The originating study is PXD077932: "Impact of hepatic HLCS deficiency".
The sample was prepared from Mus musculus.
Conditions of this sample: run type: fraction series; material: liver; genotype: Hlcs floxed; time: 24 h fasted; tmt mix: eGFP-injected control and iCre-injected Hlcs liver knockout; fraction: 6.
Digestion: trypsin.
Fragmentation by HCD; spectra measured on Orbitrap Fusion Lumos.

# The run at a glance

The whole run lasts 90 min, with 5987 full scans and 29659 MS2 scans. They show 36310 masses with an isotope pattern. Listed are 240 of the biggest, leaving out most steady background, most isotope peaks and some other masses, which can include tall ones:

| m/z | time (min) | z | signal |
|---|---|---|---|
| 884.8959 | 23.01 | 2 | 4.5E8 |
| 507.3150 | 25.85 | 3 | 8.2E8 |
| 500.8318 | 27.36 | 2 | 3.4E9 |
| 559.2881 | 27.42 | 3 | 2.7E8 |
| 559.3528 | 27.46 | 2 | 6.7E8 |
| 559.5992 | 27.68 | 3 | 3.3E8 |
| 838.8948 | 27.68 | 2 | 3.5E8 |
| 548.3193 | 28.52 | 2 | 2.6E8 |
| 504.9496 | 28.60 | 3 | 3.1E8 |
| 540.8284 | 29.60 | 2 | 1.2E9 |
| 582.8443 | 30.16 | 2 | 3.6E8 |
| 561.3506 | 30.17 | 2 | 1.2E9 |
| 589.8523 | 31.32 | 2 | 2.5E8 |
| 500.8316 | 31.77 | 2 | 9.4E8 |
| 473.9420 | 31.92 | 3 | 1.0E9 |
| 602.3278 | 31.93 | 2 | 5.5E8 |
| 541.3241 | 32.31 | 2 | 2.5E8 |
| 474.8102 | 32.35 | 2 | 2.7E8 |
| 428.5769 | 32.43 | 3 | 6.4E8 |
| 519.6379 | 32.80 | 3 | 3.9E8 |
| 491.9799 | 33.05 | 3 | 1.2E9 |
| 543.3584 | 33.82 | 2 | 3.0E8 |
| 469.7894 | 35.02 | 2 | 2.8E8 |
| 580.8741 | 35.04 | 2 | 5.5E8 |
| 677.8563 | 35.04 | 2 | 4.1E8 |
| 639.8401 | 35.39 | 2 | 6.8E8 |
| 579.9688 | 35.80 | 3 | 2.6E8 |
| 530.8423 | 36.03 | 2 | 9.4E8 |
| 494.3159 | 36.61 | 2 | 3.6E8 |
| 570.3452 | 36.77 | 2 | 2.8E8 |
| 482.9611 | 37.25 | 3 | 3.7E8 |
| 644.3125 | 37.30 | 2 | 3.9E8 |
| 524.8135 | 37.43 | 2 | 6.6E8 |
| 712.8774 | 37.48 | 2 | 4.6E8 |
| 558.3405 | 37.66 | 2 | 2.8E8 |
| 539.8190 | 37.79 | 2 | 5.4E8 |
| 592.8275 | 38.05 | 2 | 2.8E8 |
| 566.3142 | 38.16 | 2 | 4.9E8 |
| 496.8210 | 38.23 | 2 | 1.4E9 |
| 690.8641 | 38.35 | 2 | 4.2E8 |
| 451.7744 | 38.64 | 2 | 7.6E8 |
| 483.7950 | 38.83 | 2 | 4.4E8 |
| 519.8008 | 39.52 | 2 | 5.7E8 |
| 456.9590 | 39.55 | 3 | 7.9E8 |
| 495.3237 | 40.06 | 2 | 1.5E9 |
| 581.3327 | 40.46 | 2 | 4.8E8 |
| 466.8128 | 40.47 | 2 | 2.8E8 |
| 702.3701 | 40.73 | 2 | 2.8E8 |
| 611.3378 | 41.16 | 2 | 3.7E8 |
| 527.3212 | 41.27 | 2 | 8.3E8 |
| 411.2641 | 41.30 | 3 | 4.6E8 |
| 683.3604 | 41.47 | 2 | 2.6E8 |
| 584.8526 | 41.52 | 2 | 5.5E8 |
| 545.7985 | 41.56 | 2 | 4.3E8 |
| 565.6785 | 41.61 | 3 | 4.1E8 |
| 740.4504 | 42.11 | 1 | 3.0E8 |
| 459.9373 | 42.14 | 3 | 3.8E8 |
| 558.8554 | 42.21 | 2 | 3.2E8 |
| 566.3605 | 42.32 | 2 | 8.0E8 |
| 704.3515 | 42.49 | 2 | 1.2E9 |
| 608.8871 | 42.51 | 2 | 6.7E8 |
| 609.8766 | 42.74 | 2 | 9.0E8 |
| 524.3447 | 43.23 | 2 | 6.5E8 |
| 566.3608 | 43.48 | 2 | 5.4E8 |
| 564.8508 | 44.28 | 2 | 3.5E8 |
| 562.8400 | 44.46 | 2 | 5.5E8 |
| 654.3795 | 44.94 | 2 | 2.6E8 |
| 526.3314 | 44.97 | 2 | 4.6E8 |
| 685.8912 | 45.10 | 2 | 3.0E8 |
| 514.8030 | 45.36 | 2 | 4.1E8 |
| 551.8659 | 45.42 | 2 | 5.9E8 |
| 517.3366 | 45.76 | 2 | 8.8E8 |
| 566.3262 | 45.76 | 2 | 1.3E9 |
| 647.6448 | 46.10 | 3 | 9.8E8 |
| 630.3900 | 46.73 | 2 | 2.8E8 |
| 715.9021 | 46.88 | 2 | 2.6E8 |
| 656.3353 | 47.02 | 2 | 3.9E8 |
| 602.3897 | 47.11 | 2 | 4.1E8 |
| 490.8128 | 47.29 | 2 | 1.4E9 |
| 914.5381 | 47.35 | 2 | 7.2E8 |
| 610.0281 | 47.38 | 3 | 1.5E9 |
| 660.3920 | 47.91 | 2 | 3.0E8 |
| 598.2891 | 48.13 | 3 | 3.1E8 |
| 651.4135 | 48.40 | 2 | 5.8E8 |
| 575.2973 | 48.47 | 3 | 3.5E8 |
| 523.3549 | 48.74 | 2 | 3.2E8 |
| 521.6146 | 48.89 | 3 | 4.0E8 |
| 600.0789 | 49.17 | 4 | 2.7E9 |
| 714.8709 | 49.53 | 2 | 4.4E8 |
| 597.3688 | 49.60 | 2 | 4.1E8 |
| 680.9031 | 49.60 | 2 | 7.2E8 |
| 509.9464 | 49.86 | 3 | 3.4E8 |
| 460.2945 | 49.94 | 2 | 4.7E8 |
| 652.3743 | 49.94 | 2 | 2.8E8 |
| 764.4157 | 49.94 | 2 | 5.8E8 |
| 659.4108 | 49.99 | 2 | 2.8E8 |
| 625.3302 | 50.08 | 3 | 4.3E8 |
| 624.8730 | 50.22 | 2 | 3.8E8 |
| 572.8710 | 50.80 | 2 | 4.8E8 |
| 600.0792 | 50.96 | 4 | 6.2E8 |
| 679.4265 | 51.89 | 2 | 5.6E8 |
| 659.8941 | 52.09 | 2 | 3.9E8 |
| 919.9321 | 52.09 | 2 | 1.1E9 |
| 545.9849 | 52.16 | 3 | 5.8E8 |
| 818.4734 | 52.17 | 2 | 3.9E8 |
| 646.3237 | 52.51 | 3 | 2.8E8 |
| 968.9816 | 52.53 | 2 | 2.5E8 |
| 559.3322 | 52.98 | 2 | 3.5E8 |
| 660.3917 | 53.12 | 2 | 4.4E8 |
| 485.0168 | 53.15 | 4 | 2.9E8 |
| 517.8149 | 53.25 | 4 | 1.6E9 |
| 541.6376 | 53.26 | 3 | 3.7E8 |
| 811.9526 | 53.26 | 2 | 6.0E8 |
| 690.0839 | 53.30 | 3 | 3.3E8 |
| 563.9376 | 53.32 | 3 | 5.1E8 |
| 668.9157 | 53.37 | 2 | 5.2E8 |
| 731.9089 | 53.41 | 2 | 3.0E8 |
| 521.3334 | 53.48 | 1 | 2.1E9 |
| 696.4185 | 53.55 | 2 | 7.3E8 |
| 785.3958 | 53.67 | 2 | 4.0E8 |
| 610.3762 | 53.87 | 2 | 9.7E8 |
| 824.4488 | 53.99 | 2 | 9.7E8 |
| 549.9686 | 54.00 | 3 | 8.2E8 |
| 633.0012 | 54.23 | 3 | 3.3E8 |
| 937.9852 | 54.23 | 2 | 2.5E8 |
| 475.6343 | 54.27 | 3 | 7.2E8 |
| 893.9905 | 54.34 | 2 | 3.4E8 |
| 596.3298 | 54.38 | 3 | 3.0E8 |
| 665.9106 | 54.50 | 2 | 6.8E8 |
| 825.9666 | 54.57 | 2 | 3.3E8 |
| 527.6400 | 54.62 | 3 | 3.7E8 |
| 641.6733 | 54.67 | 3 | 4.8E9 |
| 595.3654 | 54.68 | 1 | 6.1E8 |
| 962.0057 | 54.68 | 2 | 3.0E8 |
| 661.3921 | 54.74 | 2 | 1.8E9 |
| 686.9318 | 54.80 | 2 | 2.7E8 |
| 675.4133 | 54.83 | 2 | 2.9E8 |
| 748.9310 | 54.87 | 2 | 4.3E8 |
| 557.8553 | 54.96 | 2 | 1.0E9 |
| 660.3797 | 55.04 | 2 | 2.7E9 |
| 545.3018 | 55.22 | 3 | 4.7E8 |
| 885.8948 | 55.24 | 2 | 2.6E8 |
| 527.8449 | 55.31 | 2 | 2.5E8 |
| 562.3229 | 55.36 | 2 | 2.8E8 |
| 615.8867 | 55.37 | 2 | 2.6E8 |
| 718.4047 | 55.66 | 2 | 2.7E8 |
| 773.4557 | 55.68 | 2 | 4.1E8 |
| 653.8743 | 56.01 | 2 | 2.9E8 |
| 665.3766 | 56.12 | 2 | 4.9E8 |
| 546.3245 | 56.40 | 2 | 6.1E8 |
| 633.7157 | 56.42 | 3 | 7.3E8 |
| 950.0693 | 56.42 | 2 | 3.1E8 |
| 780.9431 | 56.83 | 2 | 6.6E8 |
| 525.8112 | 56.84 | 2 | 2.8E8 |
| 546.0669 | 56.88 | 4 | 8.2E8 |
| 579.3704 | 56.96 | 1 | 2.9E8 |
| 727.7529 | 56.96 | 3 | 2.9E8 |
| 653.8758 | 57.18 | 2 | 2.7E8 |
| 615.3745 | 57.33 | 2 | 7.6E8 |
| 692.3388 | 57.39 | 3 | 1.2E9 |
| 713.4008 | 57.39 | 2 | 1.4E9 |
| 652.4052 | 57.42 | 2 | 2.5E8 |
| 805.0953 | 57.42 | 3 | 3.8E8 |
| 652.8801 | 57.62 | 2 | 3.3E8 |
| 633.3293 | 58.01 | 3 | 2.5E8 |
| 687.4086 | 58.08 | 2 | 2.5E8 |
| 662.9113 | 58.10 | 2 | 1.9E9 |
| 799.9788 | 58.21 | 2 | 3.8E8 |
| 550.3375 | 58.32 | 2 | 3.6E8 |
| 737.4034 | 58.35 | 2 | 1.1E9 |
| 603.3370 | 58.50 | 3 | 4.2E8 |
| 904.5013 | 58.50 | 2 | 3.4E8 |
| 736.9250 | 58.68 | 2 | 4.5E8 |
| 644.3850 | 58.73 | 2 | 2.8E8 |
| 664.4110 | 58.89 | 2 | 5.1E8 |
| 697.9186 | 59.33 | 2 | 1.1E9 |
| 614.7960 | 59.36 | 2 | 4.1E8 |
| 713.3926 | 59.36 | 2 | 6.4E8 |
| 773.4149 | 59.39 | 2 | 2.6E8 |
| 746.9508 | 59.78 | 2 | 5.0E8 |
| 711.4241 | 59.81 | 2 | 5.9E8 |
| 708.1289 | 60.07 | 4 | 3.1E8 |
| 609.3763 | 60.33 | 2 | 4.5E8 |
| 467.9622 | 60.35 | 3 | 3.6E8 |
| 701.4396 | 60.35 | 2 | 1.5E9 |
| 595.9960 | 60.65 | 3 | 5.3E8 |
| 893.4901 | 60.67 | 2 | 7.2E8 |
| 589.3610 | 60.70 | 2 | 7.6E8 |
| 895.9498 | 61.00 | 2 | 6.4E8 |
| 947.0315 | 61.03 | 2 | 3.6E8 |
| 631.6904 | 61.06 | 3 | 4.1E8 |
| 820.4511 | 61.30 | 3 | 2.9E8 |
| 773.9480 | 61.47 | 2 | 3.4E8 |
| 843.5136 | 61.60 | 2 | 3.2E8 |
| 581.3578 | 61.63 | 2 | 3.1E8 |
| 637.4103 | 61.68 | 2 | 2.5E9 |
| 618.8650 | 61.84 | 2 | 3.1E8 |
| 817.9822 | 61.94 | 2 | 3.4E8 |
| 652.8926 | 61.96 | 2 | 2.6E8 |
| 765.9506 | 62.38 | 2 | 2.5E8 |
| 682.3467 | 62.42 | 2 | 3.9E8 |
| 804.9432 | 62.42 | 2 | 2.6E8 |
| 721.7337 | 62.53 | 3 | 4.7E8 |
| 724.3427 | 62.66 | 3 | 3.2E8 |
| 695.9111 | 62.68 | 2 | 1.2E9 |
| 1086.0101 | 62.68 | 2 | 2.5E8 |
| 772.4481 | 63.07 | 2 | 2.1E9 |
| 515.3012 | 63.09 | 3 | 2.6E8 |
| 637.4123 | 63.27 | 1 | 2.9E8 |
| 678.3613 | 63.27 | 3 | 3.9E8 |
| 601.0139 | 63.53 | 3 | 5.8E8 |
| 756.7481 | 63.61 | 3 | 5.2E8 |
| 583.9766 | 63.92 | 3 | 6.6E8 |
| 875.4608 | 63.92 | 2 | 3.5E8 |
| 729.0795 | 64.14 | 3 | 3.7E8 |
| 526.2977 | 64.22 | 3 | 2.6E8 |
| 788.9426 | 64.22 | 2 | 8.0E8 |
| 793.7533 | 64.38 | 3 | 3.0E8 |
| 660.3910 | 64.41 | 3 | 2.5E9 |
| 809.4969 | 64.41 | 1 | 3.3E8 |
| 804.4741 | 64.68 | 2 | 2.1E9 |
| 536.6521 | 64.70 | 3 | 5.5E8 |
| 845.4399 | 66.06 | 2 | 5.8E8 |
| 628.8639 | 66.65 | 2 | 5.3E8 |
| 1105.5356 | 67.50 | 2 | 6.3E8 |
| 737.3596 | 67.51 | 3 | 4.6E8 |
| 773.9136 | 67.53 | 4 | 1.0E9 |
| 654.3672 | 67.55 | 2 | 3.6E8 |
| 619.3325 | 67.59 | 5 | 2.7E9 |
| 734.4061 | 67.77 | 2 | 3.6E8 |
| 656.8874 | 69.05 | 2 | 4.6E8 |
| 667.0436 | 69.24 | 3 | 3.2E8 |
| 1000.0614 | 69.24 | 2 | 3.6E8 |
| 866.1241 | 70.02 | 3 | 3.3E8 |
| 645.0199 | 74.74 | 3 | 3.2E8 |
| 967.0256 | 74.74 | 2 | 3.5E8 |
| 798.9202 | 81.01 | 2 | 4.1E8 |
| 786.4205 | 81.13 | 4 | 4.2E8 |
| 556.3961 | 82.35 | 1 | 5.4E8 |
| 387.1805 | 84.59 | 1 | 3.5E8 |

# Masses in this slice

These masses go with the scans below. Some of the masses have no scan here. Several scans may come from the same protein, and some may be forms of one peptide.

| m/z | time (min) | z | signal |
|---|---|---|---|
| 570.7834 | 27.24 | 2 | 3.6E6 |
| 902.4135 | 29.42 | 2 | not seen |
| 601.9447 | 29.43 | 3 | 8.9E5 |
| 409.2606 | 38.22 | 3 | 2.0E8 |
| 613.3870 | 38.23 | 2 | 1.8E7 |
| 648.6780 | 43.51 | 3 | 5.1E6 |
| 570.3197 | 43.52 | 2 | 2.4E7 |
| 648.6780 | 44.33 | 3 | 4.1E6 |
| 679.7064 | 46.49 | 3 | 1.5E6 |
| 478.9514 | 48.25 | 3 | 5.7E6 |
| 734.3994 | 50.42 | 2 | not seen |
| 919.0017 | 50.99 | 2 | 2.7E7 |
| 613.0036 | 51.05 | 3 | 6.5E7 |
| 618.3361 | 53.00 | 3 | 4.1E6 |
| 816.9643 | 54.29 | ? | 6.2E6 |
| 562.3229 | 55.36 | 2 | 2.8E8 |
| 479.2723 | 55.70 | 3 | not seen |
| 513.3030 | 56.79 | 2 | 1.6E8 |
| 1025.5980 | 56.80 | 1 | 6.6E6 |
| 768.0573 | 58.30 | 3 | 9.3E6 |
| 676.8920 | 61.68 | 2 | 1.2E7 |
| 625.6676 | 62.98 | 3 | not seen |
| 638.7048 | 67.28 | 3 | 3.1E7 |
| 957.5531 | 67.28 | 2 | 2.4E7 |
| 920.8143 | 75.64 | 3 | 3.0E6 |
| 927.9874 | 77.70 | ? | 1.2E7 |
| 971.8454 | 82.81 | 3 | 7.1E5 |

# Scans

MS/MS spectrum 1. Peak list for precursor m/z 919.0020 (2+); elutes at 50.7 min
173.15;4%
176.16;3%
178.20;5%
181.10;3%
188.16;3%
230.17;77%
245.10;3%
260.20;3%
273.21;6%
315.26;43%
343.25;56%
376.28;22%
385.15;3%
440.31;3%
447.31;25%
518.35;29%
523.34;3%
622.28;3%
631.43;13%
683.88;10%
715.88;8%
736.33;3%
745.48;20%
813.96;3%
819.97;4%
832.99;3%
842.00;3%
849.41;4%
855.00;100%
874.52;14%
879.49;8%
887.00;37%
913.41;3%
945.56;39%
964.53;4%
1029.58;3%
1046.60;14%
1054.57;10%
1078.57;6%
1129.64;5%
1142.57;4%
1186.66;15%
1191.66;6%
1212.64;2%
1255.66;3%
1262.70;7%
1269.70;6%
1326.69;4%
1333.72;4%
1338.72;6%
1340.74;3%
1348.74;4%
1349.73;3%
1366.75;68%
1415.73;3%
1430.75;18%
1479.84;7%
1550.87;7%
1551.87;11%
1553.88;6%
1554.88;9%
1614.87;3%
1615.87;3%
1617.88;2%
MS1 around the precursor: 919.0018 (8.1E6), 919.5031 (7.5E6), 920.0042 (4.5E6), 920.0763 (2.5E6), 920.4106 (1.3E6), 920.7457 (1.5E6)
Fragment assignments:
376.28  y1
447.31  y2
518.35  y3
631.43  y4
745.48  y5
874.52  y6
945.56  y7
1046.60  y8
343.25  b1
440.31  b2
1029.58  y8-NH3
1129.64  y9-CH4SO
1186.66  y10-CH4SO
1430.75  y12-CH4SO
523.34  b3-CH4SO
1142.57  b9-CH4SO
1255.66  b10-CH4SO
1326.69  b11-CH4SO
315.26  a1
887.00  parent-CH4SO++
230.17  cleaved tag
Proposed peptide: [+229.1629]-LPM[+15.9949]GM[+15.9949]TAENLAAK[+229.1629]
Match confidence: 99%

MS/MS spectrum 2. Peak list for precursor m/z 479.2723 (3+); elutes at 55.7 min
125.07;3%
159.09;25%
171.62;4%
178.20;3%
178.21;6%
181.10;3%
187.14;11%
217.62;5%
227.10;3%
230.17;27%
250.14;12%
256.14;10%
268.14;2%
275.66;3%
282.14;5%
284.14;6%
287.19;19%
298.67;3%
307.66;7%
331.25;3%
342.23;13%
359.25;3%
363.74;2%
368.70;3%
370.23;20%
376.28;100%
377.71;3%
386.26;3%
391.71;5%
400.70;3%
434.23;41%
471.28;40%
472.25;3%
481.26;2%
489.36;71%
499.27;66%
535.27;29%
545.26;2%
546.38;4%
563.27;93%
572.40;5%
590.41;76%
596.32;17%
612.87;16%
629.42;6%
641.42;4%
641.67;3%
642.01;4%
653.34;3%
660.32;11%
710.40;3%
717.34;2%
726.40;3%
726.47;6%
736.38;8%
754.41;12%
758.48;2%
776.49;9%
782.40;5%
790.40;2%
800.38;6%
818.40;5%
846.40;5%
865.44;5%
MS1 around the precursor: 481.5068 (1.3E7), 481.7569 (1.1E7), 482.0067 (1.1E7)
Fragment assignments:
376.28  y1
489.36  y2
590.41  y3
776.49  y4
287.19  b1
434.23  b2
563.27  b3
660.32  b4
846.40  b5
359.25  y1-NH3
572.40  y3-H2O
758.48  y4-H2O
370.23  b2-CH4SO
499.27  b3-CH4SO
545.26  b3-H2O
596.32  b4-CH4SO
782.40  b5-CH4SO
535.27  a3
818.40  a5
227.10  internal-EP
256.14  internal-PW-CO
284.14  internal-PW
159.09  imm. W
230.17  cleaved tag
Proposed peptide: [+229.1629]-GM[+15.9949]EPWTLK[+229.1629]
Match confidence: 99%

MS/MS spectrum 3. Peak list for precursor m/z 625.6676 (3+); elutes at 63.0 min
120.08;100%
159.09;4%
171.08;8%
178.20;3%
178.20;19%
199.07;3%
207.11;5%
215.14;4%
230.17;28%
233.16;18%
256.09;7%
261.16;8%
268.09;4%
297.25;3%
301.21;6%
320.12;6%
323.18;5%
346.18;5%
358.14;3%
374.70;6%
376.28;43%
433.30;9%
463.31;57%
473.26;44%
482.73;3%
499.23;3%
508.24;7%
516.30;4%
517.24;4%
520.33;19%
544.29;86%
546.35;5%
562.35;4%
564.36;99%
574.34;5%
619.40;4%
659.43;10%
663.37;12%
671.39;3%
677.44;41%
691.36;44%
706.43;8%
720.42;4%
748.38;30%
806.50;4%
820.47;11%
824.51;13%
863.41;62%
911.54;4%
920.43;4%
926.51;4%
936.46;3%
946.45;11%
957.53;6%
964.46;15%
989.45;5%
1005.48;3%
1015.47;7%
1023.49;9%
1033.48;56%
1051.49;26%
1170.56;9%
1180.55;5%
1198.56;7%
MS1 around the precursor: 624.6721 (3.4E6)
Fragment assignments:
376.28  y1
463.31  y2
564.36  y3
677.44  y4
824.51  y5
911.54  y6
301.21  b1
473.26  b3
544.29  b4
691.36  b5
748.38  b6
863.41  b7
964.46  b8
1051.49  b9
1198.56  b10
546.35  y3-H2O
659.43  y4-H2O
806.50  y5-H2O
946.45  b8-H2O
1033.48  b9-H2O
1180.55  b10-H2O
516.30  a4
663.37  a5
936.46  a8
1023.49  a9
1170.56  a10
215.14  internal-LT
233.16  internal-FL-CO
261.16  internal-FL
320.12  internal-FGD
120.08  imm. F
230.17  cleaved tag
Proposed peptide: [+229.1629]-AGDAFGDTSFLTSK[+229.1629]
Match confidence: 99%

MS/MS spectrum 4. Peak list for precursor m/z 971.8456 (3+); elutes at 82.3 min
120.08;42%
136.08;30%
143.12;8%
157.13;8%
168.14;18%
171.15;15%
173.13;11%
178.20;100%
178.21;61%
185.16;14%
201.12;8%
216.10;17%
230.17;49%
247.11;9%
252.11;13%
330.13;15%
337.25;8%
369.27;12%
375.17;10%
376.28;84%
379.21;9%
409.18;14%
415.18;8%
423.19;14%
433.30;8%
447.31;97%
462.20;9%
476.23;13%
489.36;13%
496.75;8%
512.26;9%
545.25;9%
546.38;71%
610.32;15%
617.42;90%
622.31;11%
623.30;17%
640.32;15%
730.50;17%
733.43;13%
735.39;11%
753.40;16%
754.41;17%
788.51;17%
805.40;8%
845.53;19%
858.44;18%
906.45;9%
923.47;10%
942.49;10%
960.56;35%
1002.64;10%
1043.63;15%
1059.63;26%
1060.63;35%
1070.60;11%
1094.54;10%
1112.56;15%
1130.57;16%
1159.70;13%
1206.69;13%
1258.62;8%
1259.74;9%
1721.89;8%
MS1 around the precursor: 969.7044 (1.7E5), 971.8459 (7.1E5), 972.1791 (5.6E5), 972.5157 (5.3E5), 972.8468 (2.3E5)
Fragment assignments:
376.28  y1
447.31  y2
546.38  y3
617.42  y4
730.50  y5
845.53  y6
960.56  y7
1059.63  y8
1259.74  y10
379.21  b3
640.32  b5
753.40  b6
476.23  b4-NH3
622.31  b5-H2O
623.30  b5-NH3
735.39  b6-H2O
923.47  b8-H2O
1258.62  b11-H2O
173.13  internal-IS-CO
201.12  internal-IS
216.10  internal-SQ
252.11  internal-HN
330.13  internal-VDD
415.18  internal-DDIA
512.26  internal-IHNF
120.08  imm. F
136.08  imm. Y
230.17  cleaved tag
Proposed peptide: QIHNFISTSTFSQYTVVDDIAVAK[+229.1629]
Match confidence: 99%

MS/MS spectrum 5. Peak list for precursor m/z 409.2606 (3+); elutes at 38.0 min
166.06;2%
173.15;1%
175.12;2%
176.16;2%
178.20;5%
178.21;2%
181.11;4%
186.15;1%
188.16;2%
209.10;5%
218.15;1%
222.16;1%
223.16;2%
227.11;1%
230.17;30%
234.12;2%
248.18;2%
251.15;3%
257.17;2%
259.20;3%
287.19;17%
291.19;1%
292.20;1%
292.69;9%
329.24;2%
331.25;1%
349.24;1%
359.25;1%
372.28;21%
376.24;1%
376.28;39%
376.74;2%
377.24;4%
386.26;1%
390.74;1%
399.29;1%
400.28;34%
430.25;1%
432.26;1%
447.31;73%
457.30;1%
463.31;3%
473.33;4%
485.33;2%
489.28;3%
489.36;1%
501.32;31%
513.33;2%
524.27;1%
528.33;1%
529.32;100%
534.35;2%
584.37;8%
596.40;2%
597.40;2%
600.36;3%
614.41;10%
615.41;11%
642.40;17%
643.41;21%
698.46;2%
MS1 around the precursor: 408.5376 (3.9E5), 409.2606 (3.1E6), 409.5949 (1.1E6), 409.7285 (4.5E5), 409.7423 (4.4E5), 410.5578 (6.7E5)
Fragment assignments:
376.28  y1
447.31  y2
584.37  y3
292.69  y3++
287.19  b1
400.28  b2
529.32  b3
642.40  b4
359.25  y1-NH3
259.20  a1
372.28  a2
501.32  a3
614.41  a4
181.11  internal-HA-CO
209.10  internal-HA
223.16  internal-LH-CO
251.15  internal-LH
230.17  cleaved tag
Proposed peptide: [+229.1629]-GLELHAK[+229.1629]
Match confidence: 99%

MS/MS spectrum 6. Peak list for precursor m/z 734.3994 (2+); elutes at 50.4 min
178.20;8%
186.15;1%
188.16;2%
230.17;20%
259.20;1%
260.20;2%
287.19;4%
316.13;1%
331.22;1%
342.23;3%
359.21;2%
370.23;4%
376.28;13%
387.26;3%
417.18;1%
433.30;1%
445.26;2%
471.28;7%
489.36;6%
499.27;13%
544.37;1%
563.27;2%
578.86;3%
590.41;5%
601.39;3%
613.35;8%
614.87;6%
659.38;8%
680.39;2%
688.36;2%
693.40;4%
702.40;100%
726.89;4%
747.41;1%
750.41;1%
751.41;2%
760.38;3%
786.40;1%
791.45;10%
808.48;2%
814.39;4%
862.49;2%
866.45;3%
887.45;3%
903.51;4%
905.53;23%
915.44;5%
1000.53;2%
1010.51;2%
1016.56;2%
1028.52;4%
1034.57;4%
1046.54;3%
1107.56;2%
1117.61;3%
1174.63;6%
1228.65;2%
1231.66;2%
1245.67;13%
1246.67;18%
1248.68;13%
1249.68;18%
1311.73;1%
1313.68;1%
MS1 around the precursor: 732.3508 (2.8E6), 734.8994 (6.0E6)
Compared with scan 2, this peptide measures about 31.99 Da heavier. Recurring here: that scan's b1, b3, y1, y2 and y3. Moved by the same mass: scan 2's y4 to 808.48.
Fragment assignments:
376.28  y1
489.36  y2
590.41  y3
808.48  y4
905.53  y5
1034.57  y6
287.19  b1
563.27  b3
791.45  y4-NH3
1016.56  y6-H2O
1117.61  y7-CH4SO
370.23  b2-CH4SO
499.27  b3-CH4SO
814.39  b5-CH4SO
915.44  b6-CH4SO
1028.52  b7-CH4SO
259.20  a1
702.40  parent-CH4SO++
230.17  cleaved tag
Proposed peptide: [+229.1629]-GM[+15.9949]EPW[+31.9898]TLK[+229.1629]
Match confidence: 90%

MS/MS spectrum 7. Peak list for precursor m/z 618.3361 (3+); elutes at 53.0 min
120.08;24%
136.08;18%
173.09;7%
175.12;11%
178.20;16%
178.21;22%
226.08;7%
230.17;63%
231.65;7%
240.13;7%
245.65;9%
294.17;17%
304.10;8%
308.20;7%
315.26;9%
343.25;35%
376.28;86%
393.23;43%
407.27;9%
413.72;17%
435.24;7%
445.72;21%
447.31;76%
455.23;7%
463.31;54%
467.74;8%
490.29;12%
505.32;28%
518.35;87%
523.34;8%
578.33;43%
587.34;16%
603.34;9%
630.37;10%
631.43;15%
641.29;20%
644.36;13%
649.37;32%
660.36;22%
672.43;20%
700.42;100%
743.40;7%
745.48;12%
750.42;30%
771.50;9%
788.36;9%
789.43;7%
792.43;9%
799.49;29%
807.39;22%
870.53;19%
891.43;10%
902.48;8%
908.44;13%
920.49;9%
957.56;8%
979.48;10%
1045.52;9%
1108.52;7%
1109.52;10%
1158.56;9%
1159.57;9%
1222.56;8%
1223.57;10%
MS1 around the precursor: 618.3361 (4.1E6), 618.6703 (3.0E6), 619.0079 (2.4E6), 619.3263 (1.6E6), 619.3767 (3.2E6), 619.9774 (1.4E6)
Compared with scan 1, this peptide measures about 16.00 Da heavier. Shared peaks include scan 1's b1, y1, y2, y3, y4 and y5.
Fragment assignments:
376.28  y1
447.31  y2
518.35  y3
631.43  y4
745.48  y5
343.25  b1
587.34  b3
644.36  b4
807.39  b5
908.44  b6
979.48  b7
1108.52  b8
1222.56  b9
523.34  b3-CH4SO
743.40  b5-CH4SO
1158.56  b9-CH4SO
315.26  a1
230.17  cleaved tag
1159.57  b9-CH4SO isotope
1223.57  b9 isotope
Proposed peptide: [+229.1629]-LPM[+15.9949]GM[+31.9898]TAENLAAK[+229.1629]
Match confidence: 85%

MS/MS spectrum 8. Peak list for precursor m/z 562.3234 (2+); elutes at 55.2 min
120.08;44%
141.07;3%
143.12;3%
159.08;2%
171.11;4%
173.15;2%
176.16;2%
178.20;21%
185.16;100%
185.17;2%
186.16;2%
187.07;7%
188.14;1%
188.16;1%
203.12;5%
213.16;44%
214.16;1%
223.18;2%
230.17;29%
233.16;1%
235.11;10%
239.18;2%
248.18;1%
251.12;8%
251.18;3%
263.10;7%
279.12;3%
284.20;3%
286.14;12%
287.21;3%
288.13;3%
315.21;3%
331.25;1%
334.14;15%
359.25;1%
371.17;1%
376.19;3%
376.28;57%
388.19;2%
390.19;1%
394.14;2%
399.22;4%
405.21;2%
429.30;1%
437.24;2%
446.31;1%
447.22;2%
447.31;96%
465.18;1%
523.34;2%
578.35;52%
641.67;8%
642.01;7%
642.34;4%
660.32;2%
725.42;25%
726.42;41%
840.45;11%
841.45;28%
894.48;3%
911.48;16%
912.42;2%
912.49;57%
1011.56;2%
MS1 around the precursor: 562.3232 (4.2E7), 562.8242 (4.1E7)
Fragment assignments:
376.28  y1
447.31  y2
578.35  y3
725.42  y4
840.45  y5
911.48  y6
213.16  b2
284.20  b3
399.22  b4
359.25  y1-NH3
429.30  y2-H2O
185.16  a2
143.12  internal-VA-CO
159.08  internal-AD-CO
171.11  internal-VA
187.07  internal-AD
235.11  internal-DF-CO
251.12  internal-FM-CO
263.10  internal-DF
279.12  internal-FM
286.14  internal-VAD
334.14  internal-ADF
394.14  internal-DFM
465.18  internal-ADFM
120.08  imm. F
230.17  cleaved tag
Proposed peptide: LVADFMAK[+229.1629]
Match confidence: 99%

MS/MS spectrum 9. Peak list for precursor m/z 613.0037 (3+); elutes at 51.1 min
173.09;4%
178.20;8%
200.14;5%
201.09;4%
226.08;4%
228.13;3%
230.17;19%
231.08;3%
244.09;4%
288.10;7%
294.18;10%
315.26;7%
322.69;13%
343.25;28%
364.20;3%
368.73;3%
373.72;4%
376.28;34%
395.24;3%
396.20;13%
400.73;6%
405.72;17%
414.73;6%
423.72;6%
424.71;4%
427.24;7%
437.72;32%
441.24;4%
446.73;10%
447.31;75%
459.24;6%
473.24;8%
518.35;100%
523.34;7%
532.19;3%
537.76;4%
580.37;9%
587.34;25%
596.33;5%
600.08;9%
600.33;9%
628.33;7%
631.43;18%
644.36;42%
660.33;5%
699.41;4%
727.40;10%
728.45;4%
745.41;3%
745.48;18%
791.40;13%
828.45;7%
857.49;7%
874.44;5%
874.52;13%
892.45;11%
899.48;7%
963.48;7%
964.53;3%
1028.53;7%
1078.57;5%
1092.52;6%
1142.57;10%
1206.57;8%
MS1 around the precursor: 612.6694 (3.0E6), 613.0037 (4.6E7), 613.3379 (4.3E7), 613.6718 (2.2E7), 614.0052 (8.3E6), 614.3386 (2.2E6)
The same neutral mass as scan 1, at another charge and at about the same time. Recurring here: that scan's b1, y1, y2, y3, y4, y5 and y6.
Fragment assignments:
376.28  y1
447.31  y2
518.35  y3
631.43  y4
745.48  y5
874.52  y6
343.25  b1
587.34  b3
644.36  b4
791.40  b5
892.45  b6
963.48  b7
1092.52  b8
1206.57  b9
728.45  y5-NH3
857.49  y6-NH3
523.34  b3-CH4SO
580.37  b4-CH4SO
727.40  b5-CH4SO
828.45  b6-CH4SO
874.44  b6-H2O
899.48  b7-CH4SO
1028.53  b8-CH4SO
1142.57  b9-CH4SO
315.26  a1
173.09  internal-TA
200.14  internal-NL-CO
201.09  internal-AE
226.08  internal-EN-H2O
228.13  internal-NL
244.09  internal-EN
230.17  cleaved tag
Proposed peptide: [+229.1629]-LPM[+15.9949]GM[+15.9949]TAENLAAK[+229.1629]
Match confidence: 99%

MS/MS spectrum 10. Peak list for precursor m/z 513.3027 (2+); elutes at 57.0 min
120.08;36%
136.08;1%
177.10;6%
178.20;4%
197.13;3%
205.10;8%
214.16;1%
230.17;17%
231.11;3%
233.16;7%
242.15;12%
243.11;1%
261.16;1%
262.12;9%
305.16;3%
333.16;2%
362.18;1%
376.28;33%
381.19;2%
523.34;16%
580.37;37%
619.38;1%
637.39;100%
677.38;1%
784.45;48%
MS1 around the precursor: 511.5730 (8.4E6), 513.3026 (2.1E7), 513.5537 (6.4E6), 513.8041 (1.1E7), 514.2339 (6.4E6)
Fragment assignments:
376.28  y1
523.34  y2
580.37  y3
637.39  y4
784.45  y5
242.15  b3
619.38  y4-H2O
214.16  a3
177.10  internal-FG-CO
205.10  internal-FG
233.16  internal-IF-CO
261.16  internal-IF
262.12  internal-FGG
120.08  imm. F
230.17  cleaved tag
Proposed peptide: GAIFGGFK[+229.1629]
Match confidence: 99%

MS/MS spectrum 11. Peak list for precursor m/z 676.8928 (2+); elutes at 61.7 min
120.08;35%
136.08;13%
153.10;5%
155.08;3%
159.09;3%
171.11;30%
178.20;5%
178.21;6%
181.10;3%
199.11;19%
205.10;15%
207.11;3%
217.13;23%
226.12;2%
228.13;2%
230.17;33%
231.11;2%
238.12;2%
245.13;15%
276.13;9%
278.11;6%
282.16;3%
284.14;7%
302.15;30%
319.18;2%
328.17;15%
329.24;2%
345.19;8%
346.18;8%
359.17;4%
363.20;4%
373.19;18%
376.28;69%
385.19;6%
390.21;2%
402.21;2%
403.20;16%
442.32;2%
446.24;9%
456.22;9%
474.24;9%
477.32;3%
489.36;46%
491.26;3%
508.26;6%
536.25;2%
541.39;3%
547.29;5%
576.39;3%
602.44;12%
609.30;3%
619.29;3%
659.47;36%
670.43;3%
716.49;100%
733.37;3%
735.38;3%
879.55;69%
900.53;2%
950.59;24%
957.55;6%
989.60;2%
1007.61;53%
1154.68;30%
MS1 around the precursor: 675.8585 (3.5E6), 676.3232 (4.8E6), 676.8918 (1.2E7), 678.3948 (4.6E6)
Fragment assignments:
376.28  y1
489.36  y2
602.44  y3
659.47  y4
716.49  y5
879.55  y6
950.59  y7
1007.61  y8
1154.68  y9
199.11  b2
346.18  b3
403.20  b4
474.24  b5
181.10  b2-H2O
328.17  b3-H2O
385.19  b4-H2O
456.22  b5-H2O
619.29  b6-H2O
171.11  a2
446.24  a5
205.10  internal-FG
217.13  internal-PF-CO
228.13  internal-GGL
245.13  internal-PF
276.13  internal-FGA
278.11  internal-YGG
302.15  internal-PFG
373.19  internal-PFGA
536.25  internal-PFGAY
120.08  imm. F
136.08  imm. Y
230.17  cleaved tag
Proposed peptide: TPFGAYGGLLK[+229.1629]
Match confidence: 99%

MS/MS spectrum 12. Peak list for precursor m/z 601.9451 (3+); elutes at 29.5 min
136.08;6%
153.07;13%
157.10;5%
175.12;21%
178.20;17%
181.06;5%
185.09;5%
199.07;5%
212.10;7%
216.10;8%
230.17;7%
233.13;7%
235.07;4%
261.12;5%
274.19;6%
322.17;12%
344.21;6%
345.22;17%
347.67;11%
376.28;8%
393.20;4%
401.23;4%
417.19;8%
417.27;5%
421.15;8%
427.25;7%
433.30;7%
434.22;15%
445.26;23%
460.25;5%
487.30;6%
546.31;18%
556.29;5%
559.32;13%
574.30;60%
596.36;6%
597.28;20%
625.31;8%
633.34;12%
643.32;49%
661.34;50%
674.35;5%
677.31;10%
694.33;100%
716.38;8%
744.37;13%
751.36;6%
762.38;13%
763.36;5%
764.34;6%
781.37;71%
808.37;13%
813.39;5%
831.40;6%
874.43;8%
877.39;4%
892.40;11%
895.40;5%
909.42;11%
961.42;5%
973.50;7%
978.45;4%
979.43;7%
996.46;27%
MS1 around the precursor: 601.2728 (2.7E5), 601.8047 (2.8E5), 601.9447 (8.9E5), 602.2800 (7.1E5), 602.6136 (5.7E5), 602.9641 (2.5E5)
Fragment assignments:
175.12  y1
274.19  y2
434.22  y3
597.28  y4
694.33  y5
347.67  y5++
781.37  y6
909.42  y7
996.46  y8
344.21  b2
445.26  b3
574.30  b4
661.34  b5
808.37  b6
895.40  b7
417.19  y3-NH3
677.31  y5-NH3
763.36  y6-H2O
764.34  y6-NH3
892.40  y7-NH3
978.45  y8-H2O
979.43  y8-NH3
427.25  b3-H2O
556.29  b4-H2O
643.32  b5-H2O
744.37  b6-CH4SO
831.40  b7-CH4SO
877.39  b7-H2O
417.27  a3
546.31  a4
633.34  a5
157.10  internal-SP-CO
185.09  internal-SP
216.10  internal-SQ
233.13  internal-PY-CO
235.07  internal-SM[+15.9949]
261.12  internal-PY
421.15  internal-PYC[+57.0215]
136.08  imm. Y
230.17  cleaved tag
Proposed peptide: [+229.1629]-GGTESM[+15.9949]SQSPYC[+57.0215]VR
Match confidence: 99%

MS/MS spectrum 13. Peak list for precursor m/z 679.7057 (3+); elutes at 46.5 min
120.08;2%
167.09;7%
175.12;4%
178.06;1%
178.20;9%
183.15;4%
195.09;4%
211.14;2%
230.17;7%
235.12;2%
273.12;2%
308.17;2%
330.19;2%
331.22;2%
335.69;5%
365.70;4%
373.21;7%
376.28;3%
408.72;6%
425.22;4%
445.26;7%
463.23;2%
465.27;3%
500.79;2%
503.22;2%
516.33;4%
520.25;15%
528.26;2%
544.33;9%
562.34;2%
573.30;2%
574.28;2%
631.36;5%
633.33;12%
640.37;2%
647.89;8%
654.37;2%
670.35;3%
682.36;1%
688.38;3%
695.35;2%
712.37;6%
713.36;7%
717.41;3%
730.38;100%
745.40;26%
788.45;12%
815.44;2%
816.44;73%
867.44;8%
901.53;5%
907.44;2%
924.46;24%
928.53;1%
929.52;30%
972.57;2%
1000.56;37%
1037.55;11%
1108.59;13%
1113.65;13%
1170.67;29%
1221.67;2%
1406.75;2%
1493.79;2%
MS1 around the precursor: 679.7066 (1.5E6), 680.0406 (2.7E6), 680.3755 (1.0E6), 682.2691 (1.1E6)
Fragment assignments:
175.12  y1
463.23  y5
520.25  y6
633.33  y7
730.38  y8
365.70  y8++
867.44  y9
924.46  y10
1037.55  y11
1108.59  y12
1221.67  y13
1406.75  y16
1493.79  y17
331.22  b1
445.26  b2
544.33  b3
631.36  b4
688.38  b5
745.40  b6
816.44  b7
929.52  b8
1000.56  b9
1113.65  b10
1170.67  b11
654.37  b12++
503.22  y6-NH3
712.37  y8-H2O
713.36  y8-NH3
425.22  y9-H2O++
907.44  y10-NH3
516.33  a3
717.41  a6
788.45  a7
901.53  a8
972.57  a9
167.09  internal-GH-CO
183.15  internal-PL-CO
195.09  internal-GH
211.14  internal-PL
235.12  internal-HP
273.12  internal-SGGA
308.17  internal-LGH
230.17  cleaved tag
Proposed peptide: [+229.1629]-TNVSGGAIALGHPLGGSGSR
Match confidence: 99%

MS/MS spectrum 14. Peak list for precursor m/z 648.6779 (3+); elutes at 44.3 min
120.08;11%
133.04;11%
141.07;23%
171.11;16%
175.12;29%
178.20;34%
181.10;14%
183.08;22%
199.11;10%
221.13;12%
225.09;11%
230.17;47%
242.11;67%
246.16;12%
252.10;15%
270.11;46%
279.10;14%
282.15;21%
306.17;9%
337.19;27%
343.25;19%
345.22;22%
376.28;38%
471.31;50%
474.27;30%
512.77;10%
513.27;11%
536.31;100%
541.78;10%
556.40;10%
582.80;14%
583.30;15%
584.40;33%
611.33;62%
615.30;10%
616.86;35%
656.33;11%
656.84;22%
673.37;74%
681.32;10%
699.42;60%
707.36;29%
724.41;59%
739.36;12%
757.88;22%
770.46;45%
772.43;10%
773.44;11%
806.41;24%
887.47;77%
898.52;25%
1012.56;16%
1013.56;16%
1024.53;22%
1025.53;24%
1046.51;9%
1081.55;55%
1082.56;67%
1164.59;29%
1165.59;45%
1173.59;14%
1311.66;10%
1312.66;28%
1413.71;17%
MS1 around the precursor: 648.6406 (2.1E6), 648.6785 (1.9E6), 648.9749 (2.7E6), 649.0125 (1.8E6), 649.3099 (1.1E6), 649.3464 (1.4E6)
Fragment assignments:
376.28  y1
536.31  y2
673.37  y3
337.19  y3++
772.43  y4
1046.51  y6
343.25  b1
471.31  b2
584.40  b3
699.42  b4
770.46  b5
898.52  b6
1012.56  b7
656.33  y3-NH3
556.40  a3
133.04  imm. C(cam)
230.17  cleaved tag
1013.56  b7 isotope
Proposed peptide: [+229.1629]-LQIN[+0.9840]AQNC[+57.0215]VHC[+57.0215]K[+229.1629]
Match confidence: 99%

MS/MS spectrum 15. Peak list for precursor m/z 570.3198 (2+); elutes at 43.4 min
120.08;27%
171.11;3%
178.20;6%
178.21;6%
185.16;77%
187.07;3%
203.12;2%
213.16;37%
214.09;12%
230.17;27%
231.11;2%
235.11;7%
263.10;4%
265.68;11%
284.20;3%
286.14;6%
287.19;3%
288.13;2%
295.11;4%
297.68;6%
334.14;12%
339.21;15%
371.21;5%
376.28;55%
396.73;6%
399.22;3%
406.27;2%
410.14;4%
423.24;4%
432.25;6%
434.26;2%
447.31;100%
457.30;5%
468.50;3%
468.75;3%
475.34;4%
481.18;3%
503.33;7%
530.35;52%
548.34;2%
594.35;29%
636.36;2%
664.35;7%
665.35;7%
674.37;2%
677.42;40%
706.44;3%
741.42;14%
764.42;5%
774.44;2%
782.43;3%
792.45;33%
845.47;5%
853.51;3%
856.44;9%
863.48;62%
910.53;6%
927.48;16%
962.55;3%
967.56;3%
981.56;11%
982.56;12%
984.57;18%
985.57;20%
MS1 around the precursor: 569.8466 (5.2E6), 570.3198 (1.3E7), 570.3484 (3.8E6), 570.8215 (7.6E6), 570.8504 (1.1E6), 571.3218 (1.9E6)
Relative to scan 8, the neutral mass is about 15.99 Da heavier. Recurring here: that scan's b2, b3, b4, y1 and y2. Shifted by that mass: that scan's y3 to 594.35, y4 to 741.42, y5 to 856.44, y6 to 927.48.
Fragment assignments:
376.28  y1
447.31  y2
594.35  y3
741.42  y4
371.21  y4++
856.44  y5
927.48  y6
213.16  b2
284.20  b3
399.22  b4
530.35  y3-CH4SO
677.42  y4-CH4SO
339.21  y4-CH4SO++
792.45  y5-CH4SO
863.48  y6-CH4SO
962.55  y7-CH4SO
185.16  a2
171.11  internal-VA
187.07  internal-AD
235.11  internal-DF-CO
263.10  internal-DF
286.14  internal-VAD
295.11  internal-FM[+15.9949]
334.14  internal-ADF
410.14  internal-DFM[+15.9949]
481.18  internal-ADFM[+15.9949]
120.08  imm. F
230.17  cleaved tag
Proposed peptide: LVADFM[+15.9949]AK[+229.1629]
Match confidence: 99%

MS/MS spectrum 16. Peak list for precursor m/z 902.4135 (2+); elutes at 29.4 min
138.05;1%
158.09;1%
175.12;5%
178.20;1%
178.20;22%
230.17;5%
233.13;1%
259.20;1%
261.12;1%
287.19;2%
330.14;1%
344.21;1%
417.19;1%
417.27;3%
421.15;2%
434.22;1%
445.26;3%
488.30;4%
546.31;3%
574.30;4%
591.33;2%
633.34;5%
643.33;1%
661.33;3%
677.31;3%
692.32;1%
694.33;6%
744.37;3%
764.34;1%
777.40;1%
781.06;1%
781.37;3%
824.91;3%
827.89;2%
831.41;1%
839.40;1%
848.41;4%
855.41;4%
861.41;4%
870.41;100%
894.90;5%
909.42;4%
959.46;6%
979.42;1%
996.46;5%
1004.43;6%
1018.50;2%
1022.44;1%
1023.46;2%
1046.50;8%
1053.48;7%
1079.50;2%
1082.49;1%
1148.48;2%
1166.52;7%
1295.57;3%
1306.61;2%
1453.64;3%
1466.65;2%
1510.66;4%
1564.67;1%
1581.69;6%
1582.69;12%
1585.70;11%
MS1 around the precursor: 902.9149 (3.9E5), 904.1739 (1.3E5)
The same neutral mass as scan 12, in a different charge state and at about the same time. The peaks in common include that scan's b4, b5, y1, y3, y5, y6, y7 and y8.
Fragment assignments:
175.12  y1
434.22  y3
694.33  y5
781.37  y6
909.42  y7
996.46  y8
287.19  b1
344.21  b2
445.26  b3
574.30  b4
661.33  b5
1023.46  b8
158.09  y1-NH3
417.19  y3-NH3
677.31  y5-NH3
764.34  y6-NH3
1079.50  y9-CH4SO
1166.52  y10-CH4SO
1295.57  y11-CH4SO
1453.64  y13-CH4SO
643.33  b5-H2O
744.37  b6-CH4SO
831.41  b7-CH4SO
959.46  b8-CH4SO
1046.50  b9-CH4SO
1306.61  b11-CH4SO
1466.65  b12-CH4SO
259.20  a1
417.27  a3
546.31  a4
633.34  a5
870.41  parent-CH4SO++
230.17  cleaved tag
Proposed peptide: [+229.1629]-GGTESM[+15.9949]SQSPYC[+57.0215]VR
Match confidence: 99%

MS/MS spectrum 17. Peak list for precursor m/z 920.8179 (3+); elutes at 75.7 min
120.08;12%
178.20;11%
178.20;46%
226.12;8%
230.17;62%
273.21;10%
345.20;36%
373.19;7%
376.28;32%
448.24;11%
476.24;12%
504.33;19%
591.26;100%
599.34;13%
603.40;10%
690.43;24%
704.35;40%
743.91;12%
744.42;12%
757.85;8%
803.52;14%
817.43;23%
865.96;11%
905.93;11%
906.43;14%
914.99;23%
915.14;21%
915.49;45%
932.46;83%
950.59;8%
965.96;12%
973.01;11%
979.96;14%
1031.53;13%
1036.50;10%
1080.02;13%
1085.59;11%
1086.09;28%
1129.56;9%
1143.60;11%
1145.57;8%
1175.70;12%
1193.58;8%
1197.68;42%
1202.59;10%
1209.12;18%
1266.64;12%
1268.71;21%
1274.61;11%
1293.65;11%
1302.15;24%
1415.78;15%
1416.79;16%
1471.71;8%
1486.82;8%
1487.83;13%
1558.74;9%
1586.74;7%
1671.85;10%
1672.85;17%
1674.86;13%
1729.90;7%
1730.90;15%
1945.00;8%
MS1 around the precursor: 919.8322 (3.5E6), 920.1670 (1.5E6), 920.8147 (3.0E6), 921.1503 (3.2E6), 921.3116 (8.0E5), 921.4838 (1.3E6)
Fragment assignments: -
Proposed peptide: no reliable match

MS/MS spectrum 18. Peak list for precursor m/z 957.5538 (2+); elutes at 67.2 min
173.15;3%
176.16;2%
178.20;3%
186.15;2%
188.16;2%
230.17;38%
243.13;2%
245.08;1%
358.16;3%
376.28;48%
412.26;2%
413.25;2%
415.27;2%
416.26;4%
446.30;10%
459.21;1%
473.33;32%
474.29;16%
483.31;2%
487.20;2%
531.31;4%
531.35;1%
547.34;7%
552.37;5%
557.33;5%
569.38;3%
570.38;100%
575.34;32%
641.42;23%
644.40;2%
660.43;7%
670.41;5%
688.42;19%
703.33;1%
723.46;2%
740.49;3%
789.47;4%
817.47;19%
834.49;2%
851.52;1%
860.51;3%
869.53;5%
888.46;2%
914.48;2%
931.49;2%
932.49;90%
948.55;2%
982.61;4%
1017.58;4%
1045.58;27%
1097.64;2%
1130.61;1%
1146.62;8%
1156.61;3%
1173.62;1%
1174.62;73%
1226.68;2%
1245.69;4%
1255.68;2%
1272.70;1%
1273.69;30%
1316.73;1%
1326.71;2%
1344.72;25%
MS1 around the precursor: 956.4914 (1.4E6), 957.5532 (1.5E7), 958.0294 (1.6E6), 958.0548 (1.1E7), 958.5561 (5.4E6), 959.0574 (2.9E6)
Fragment assignments:
376.28  y1
473.33  y2
570.38  y3
641.42  y4
740.49  y5
869.53  y6
982.61  y7
1097.64  y8
1226.68  y9
474.29  b2
575.34  b3
688.42  b4
817.47  b5
932.49  b6
1045.58  b7
1174.62  b8
1273.69  b9
1344.72  b10
552.37  y3-H2O
723.46  y5-NH3
851.52  y6-H2O
557.33  b3-H2O
670.41  b4-H2O
914.48  b6-H2O
1156.61  b8-H2O
1255.68  b9-H2O
1326.71  b10-H2O
446.30  a2
547.34  a3
660.43  a4
789.47  a5
1017.58  a7
1146.62  a8
1245.69  a9
1316.73  a10
948.55  parent-H2O++
243.13  internal-IE
245.08  internal-ED
358.16  internal-IED
459.21  internal-TIED
487.20  internal-EDIE
230.17  cleaved tag
Proposed peptide: [+229.1629]-PFTIEDIEVAPPK[+229.1629]
Match confidence: 99%

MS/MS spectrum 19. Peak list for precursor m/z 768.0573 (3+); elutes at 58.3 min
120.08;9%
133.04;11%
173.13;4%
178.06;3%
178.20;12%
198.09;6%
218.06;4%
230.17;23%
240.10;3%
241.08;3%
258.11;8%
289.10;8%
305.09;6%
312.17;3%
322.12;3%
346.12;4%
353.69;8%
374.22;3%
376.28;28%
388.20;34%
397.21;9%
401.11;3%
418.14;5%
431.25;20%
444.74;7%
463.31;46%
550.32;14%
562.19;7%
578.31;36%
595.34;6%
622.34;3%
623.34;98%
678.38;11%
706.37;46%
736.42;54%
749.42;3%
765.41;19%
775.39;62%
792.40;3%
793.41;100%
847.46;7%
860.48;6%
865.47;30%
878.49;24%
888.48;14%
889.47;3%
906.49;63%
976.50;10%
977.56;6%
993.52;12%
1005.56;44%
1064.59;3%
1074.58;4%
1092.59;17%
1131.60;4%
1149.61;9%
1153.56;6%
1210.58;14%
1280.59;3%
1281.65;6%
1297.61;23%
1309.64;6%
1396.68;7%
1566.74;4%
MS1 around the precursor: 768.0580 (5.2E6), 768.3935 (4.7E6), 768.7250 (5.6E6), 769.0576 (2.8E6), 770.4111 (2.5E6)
Fragment assignments:
376.28  y1
463.31  y2
623.34  y3
312.17  y3++
736.42  y4
865.47  y5
993.52  y6
1153.56  y7
1210.58  y8
1297.61  y9
1396.68  y10
374.22  b2
431.25  b3
578.31  b4
706.37  b5
793.41  b6
906.49  b7
1005.56  b8
1092.59  b9
1149.61  b10
1309.64  b11
1566.74  b13
847.46  y5-H2O
976.50  y6-NH3
1280.59  y9-NH3
775.39  b6-H2O
888.48  b7-H2O
889.47  b7-NH3
1074.58  b9-H2O
1131.60  b10-H2O
550.32  a4
678.38  a5
765.41  a6
878.49  a7
977.56  a8
1064.59  a9
1281.65  a11
218.06  internal-GC[+57.0215]
240.10  internal-QE-H2O
258.11  internal-QE
289.10  internal-C[+57.0215]Q
305.09  internal-SGC[+57.0215]
346.12  internal-GC[+57.0215]Q
418.14  internal-C[+57.0215]QE
120.08  imm. F
133.04  imm. C(cam)
230.17  cleaved tag
Proposed peptide: [+229.1629]-GSGFQSIVSGC[+57.0215]QEIC[+57.0215]SK[+229.1629]
Match confidence: 99%

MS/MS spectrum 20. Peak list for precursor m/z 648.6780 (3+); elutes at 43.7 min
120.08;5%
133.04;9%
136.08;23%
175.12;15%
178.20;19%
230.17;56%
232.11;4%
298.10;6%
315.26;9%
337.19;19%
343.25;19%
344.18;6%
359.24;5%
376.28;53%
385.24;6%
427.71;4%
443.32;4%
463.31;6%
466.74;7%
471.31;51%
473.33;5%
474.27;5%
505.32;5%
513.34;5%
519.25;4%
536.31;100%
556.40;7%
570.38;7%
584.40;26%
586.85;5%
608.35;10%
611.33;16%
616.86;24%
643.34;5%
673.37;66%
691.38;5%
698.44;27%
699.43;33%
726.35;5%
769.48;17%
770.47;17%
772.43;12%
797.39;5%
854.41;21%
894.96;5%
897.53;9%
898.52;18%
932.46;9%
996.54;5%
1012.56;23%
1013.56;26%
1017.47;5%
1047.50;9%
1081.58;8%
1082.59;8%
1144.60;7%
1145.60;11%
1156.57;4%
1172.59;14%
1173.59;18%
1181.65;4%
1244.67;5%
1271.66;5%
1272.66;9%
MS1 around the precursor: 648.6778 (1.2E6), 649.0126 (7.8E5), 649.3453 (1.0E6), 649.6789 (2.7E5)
The same precursor as scan 14. A modification may sit on another residue here, which would move the fragments between the two sites. The peaks in common include scan 14's b2, b3, b7, y1, y2, y3, y3++ and y4.
Fragment assignments:
376.28  y1
536.31  y2
673.37  y3
337.19  y3++
772.43  y4
932.46  y5
466.74  y5++
1047.50  y6
343.25  b1
471.31  b2
584.40  b3
698.44  b4
769.48  b5
897.53  b6
1012.56  b7
1172.59  b8
1271.66  b9
315.26  a1
443.32  a2
556.40  a3
1144.60  a8
298.10  internal-HC[+57.0215]
133.04  imm. C(cam)
230.17  cleaved tag
1013.56  b7 isotope
1173.59  b8 isotope
Proposed peptide: [+229.1629]-LQINAQN[+0.9840]C[+57.0215]VHC[+57.0215]K[+229.1629]
Match confidence: 98%

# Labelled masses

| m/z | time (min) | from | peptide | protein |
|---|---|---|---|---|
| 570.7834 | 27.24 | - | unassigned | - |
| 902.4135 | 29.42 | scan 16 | [+229.1629]-GGTESM[+15.9949]SQSPYC[+57.0215]VR | Acaa2 |
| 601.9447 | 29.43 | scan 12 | [+229.1629]-GGTESM[+15.9949]SQSPYC[+57.0215]VR | Acaa2 |
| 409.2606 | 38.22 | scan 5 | [+229.1629]-GLELHAK[+229.1629] | Etfdh |
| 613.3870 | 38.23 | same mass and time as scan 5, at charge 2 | [+229.1629]-GLELHAK[+229.1629] | Etfdh |
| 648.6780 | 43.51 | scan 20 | [+229.1629]-LQINAQN[+0.9840]C[+57.0215]VHC[+57.0215]K[+229.1629] | Etfdh |
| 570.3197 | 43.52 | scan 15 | LVADFM[+15.9949]AK[+229.1629] | Adh1 |
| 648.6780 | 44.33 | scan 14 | [+229.1629]-LQIN[+0.9840]AQNC[+57.0215]VHC[+57.0215]K[+229.1629] | Etfdh |
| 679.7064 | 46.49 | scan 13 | [+229.1629]-TNVSGGAIALGHPLGGSGSR | Acaa2 |
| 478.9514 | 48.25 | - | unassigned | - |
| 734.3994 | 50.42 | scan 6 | [+229.1629]-GM[+15.9949]EPW[+31.9898]TLK[+229.1629] | Etfdh |
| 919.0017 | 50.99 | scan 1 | [+229.1629]-LPM[+15.9949]GM[+15.9949]TAENLAAK[+229.1629] | Acaa2 |
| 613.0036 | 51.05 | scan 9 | [+229.1629]-LPM[+15.9949]GM[+15.9949]TAENLAAK[+229.1629] | Acaa2 |
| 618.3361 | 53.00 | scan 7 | [+229.1629]-LPM[+15.9949]GM[+31.9898]TAENLAAK[+229.1629] | Acaa2 |
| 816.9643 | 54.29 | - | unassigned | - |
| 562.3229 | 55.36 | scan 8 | LVADFMAK[+229.1629] | Adh1 |
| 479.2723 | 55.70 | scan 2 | [+229.1629]-GM[+15.9949]EPWTLK[+229.1629] | Etfdh |
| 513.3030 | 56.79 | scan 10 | GAIFGGFK[+229.1629] | Adh1 |
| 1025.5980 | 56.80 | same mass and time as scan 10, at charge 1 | GAIFGGFK[+229.1629] | Adh1 |
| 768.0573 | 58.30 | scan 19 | [+229.1629]-GSGFQSIVSGC[+57.0215]QEIC[+57.0215]SK[+229.1629] | Acaa2 |
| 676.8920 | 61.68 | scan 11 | TPFGAYGGLLK[+229.1629] | Acaa2 |
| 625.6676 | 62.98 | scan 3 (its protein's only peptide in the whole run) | [+229.1629]-AGDAFGDTSFLTSK[+229.1629] | Cdc42ep4 (rests on one peptide) |
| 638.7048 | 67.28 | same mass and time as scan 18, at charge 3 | [+229.1629]-PFTIEDIEVAPPK[+229.1629] | Adh1 |
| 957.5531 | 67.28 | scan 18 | [+229.1629]-PFTIEDIEVAPPK[+229.1629] | Adh1 |
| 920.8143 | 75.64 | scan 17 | unassigned | - |
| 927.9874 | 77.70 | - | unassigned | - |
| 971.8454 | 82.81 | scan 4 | QIHNFISTSTFSQYTVVDDIAVAK[+229.1629] | Adh1 |

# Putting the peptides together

- Scans 1, 7, 9, 11, 12, 13, 16 and 19: 5 peptides of 3-ketoacyl-CoA thiolase, mitochondrial (Acaa2, Q8BWT1). These scans cover residues 15-25, 93-109, 117-130, 159-171 and 341-360 of its 397 residues.
- Scans 2, 5, 6, 14 and 20: 3 peptides of Electron transfer flavoprotein-ubiquinone oxidoreductase, mitochondrial (Etfdh, Q921G7). These scans cover residues 233-239, 479-486 and 578-589 of its 616 residues.
- Scans 4, 8, 10, 15 and 18: 4 peptides of Alcohol dehydrogenase 1 (Adh1, P00329). These scans cover residues 21-33, 137-160, 317-324 and 332-339 of its 375 residues.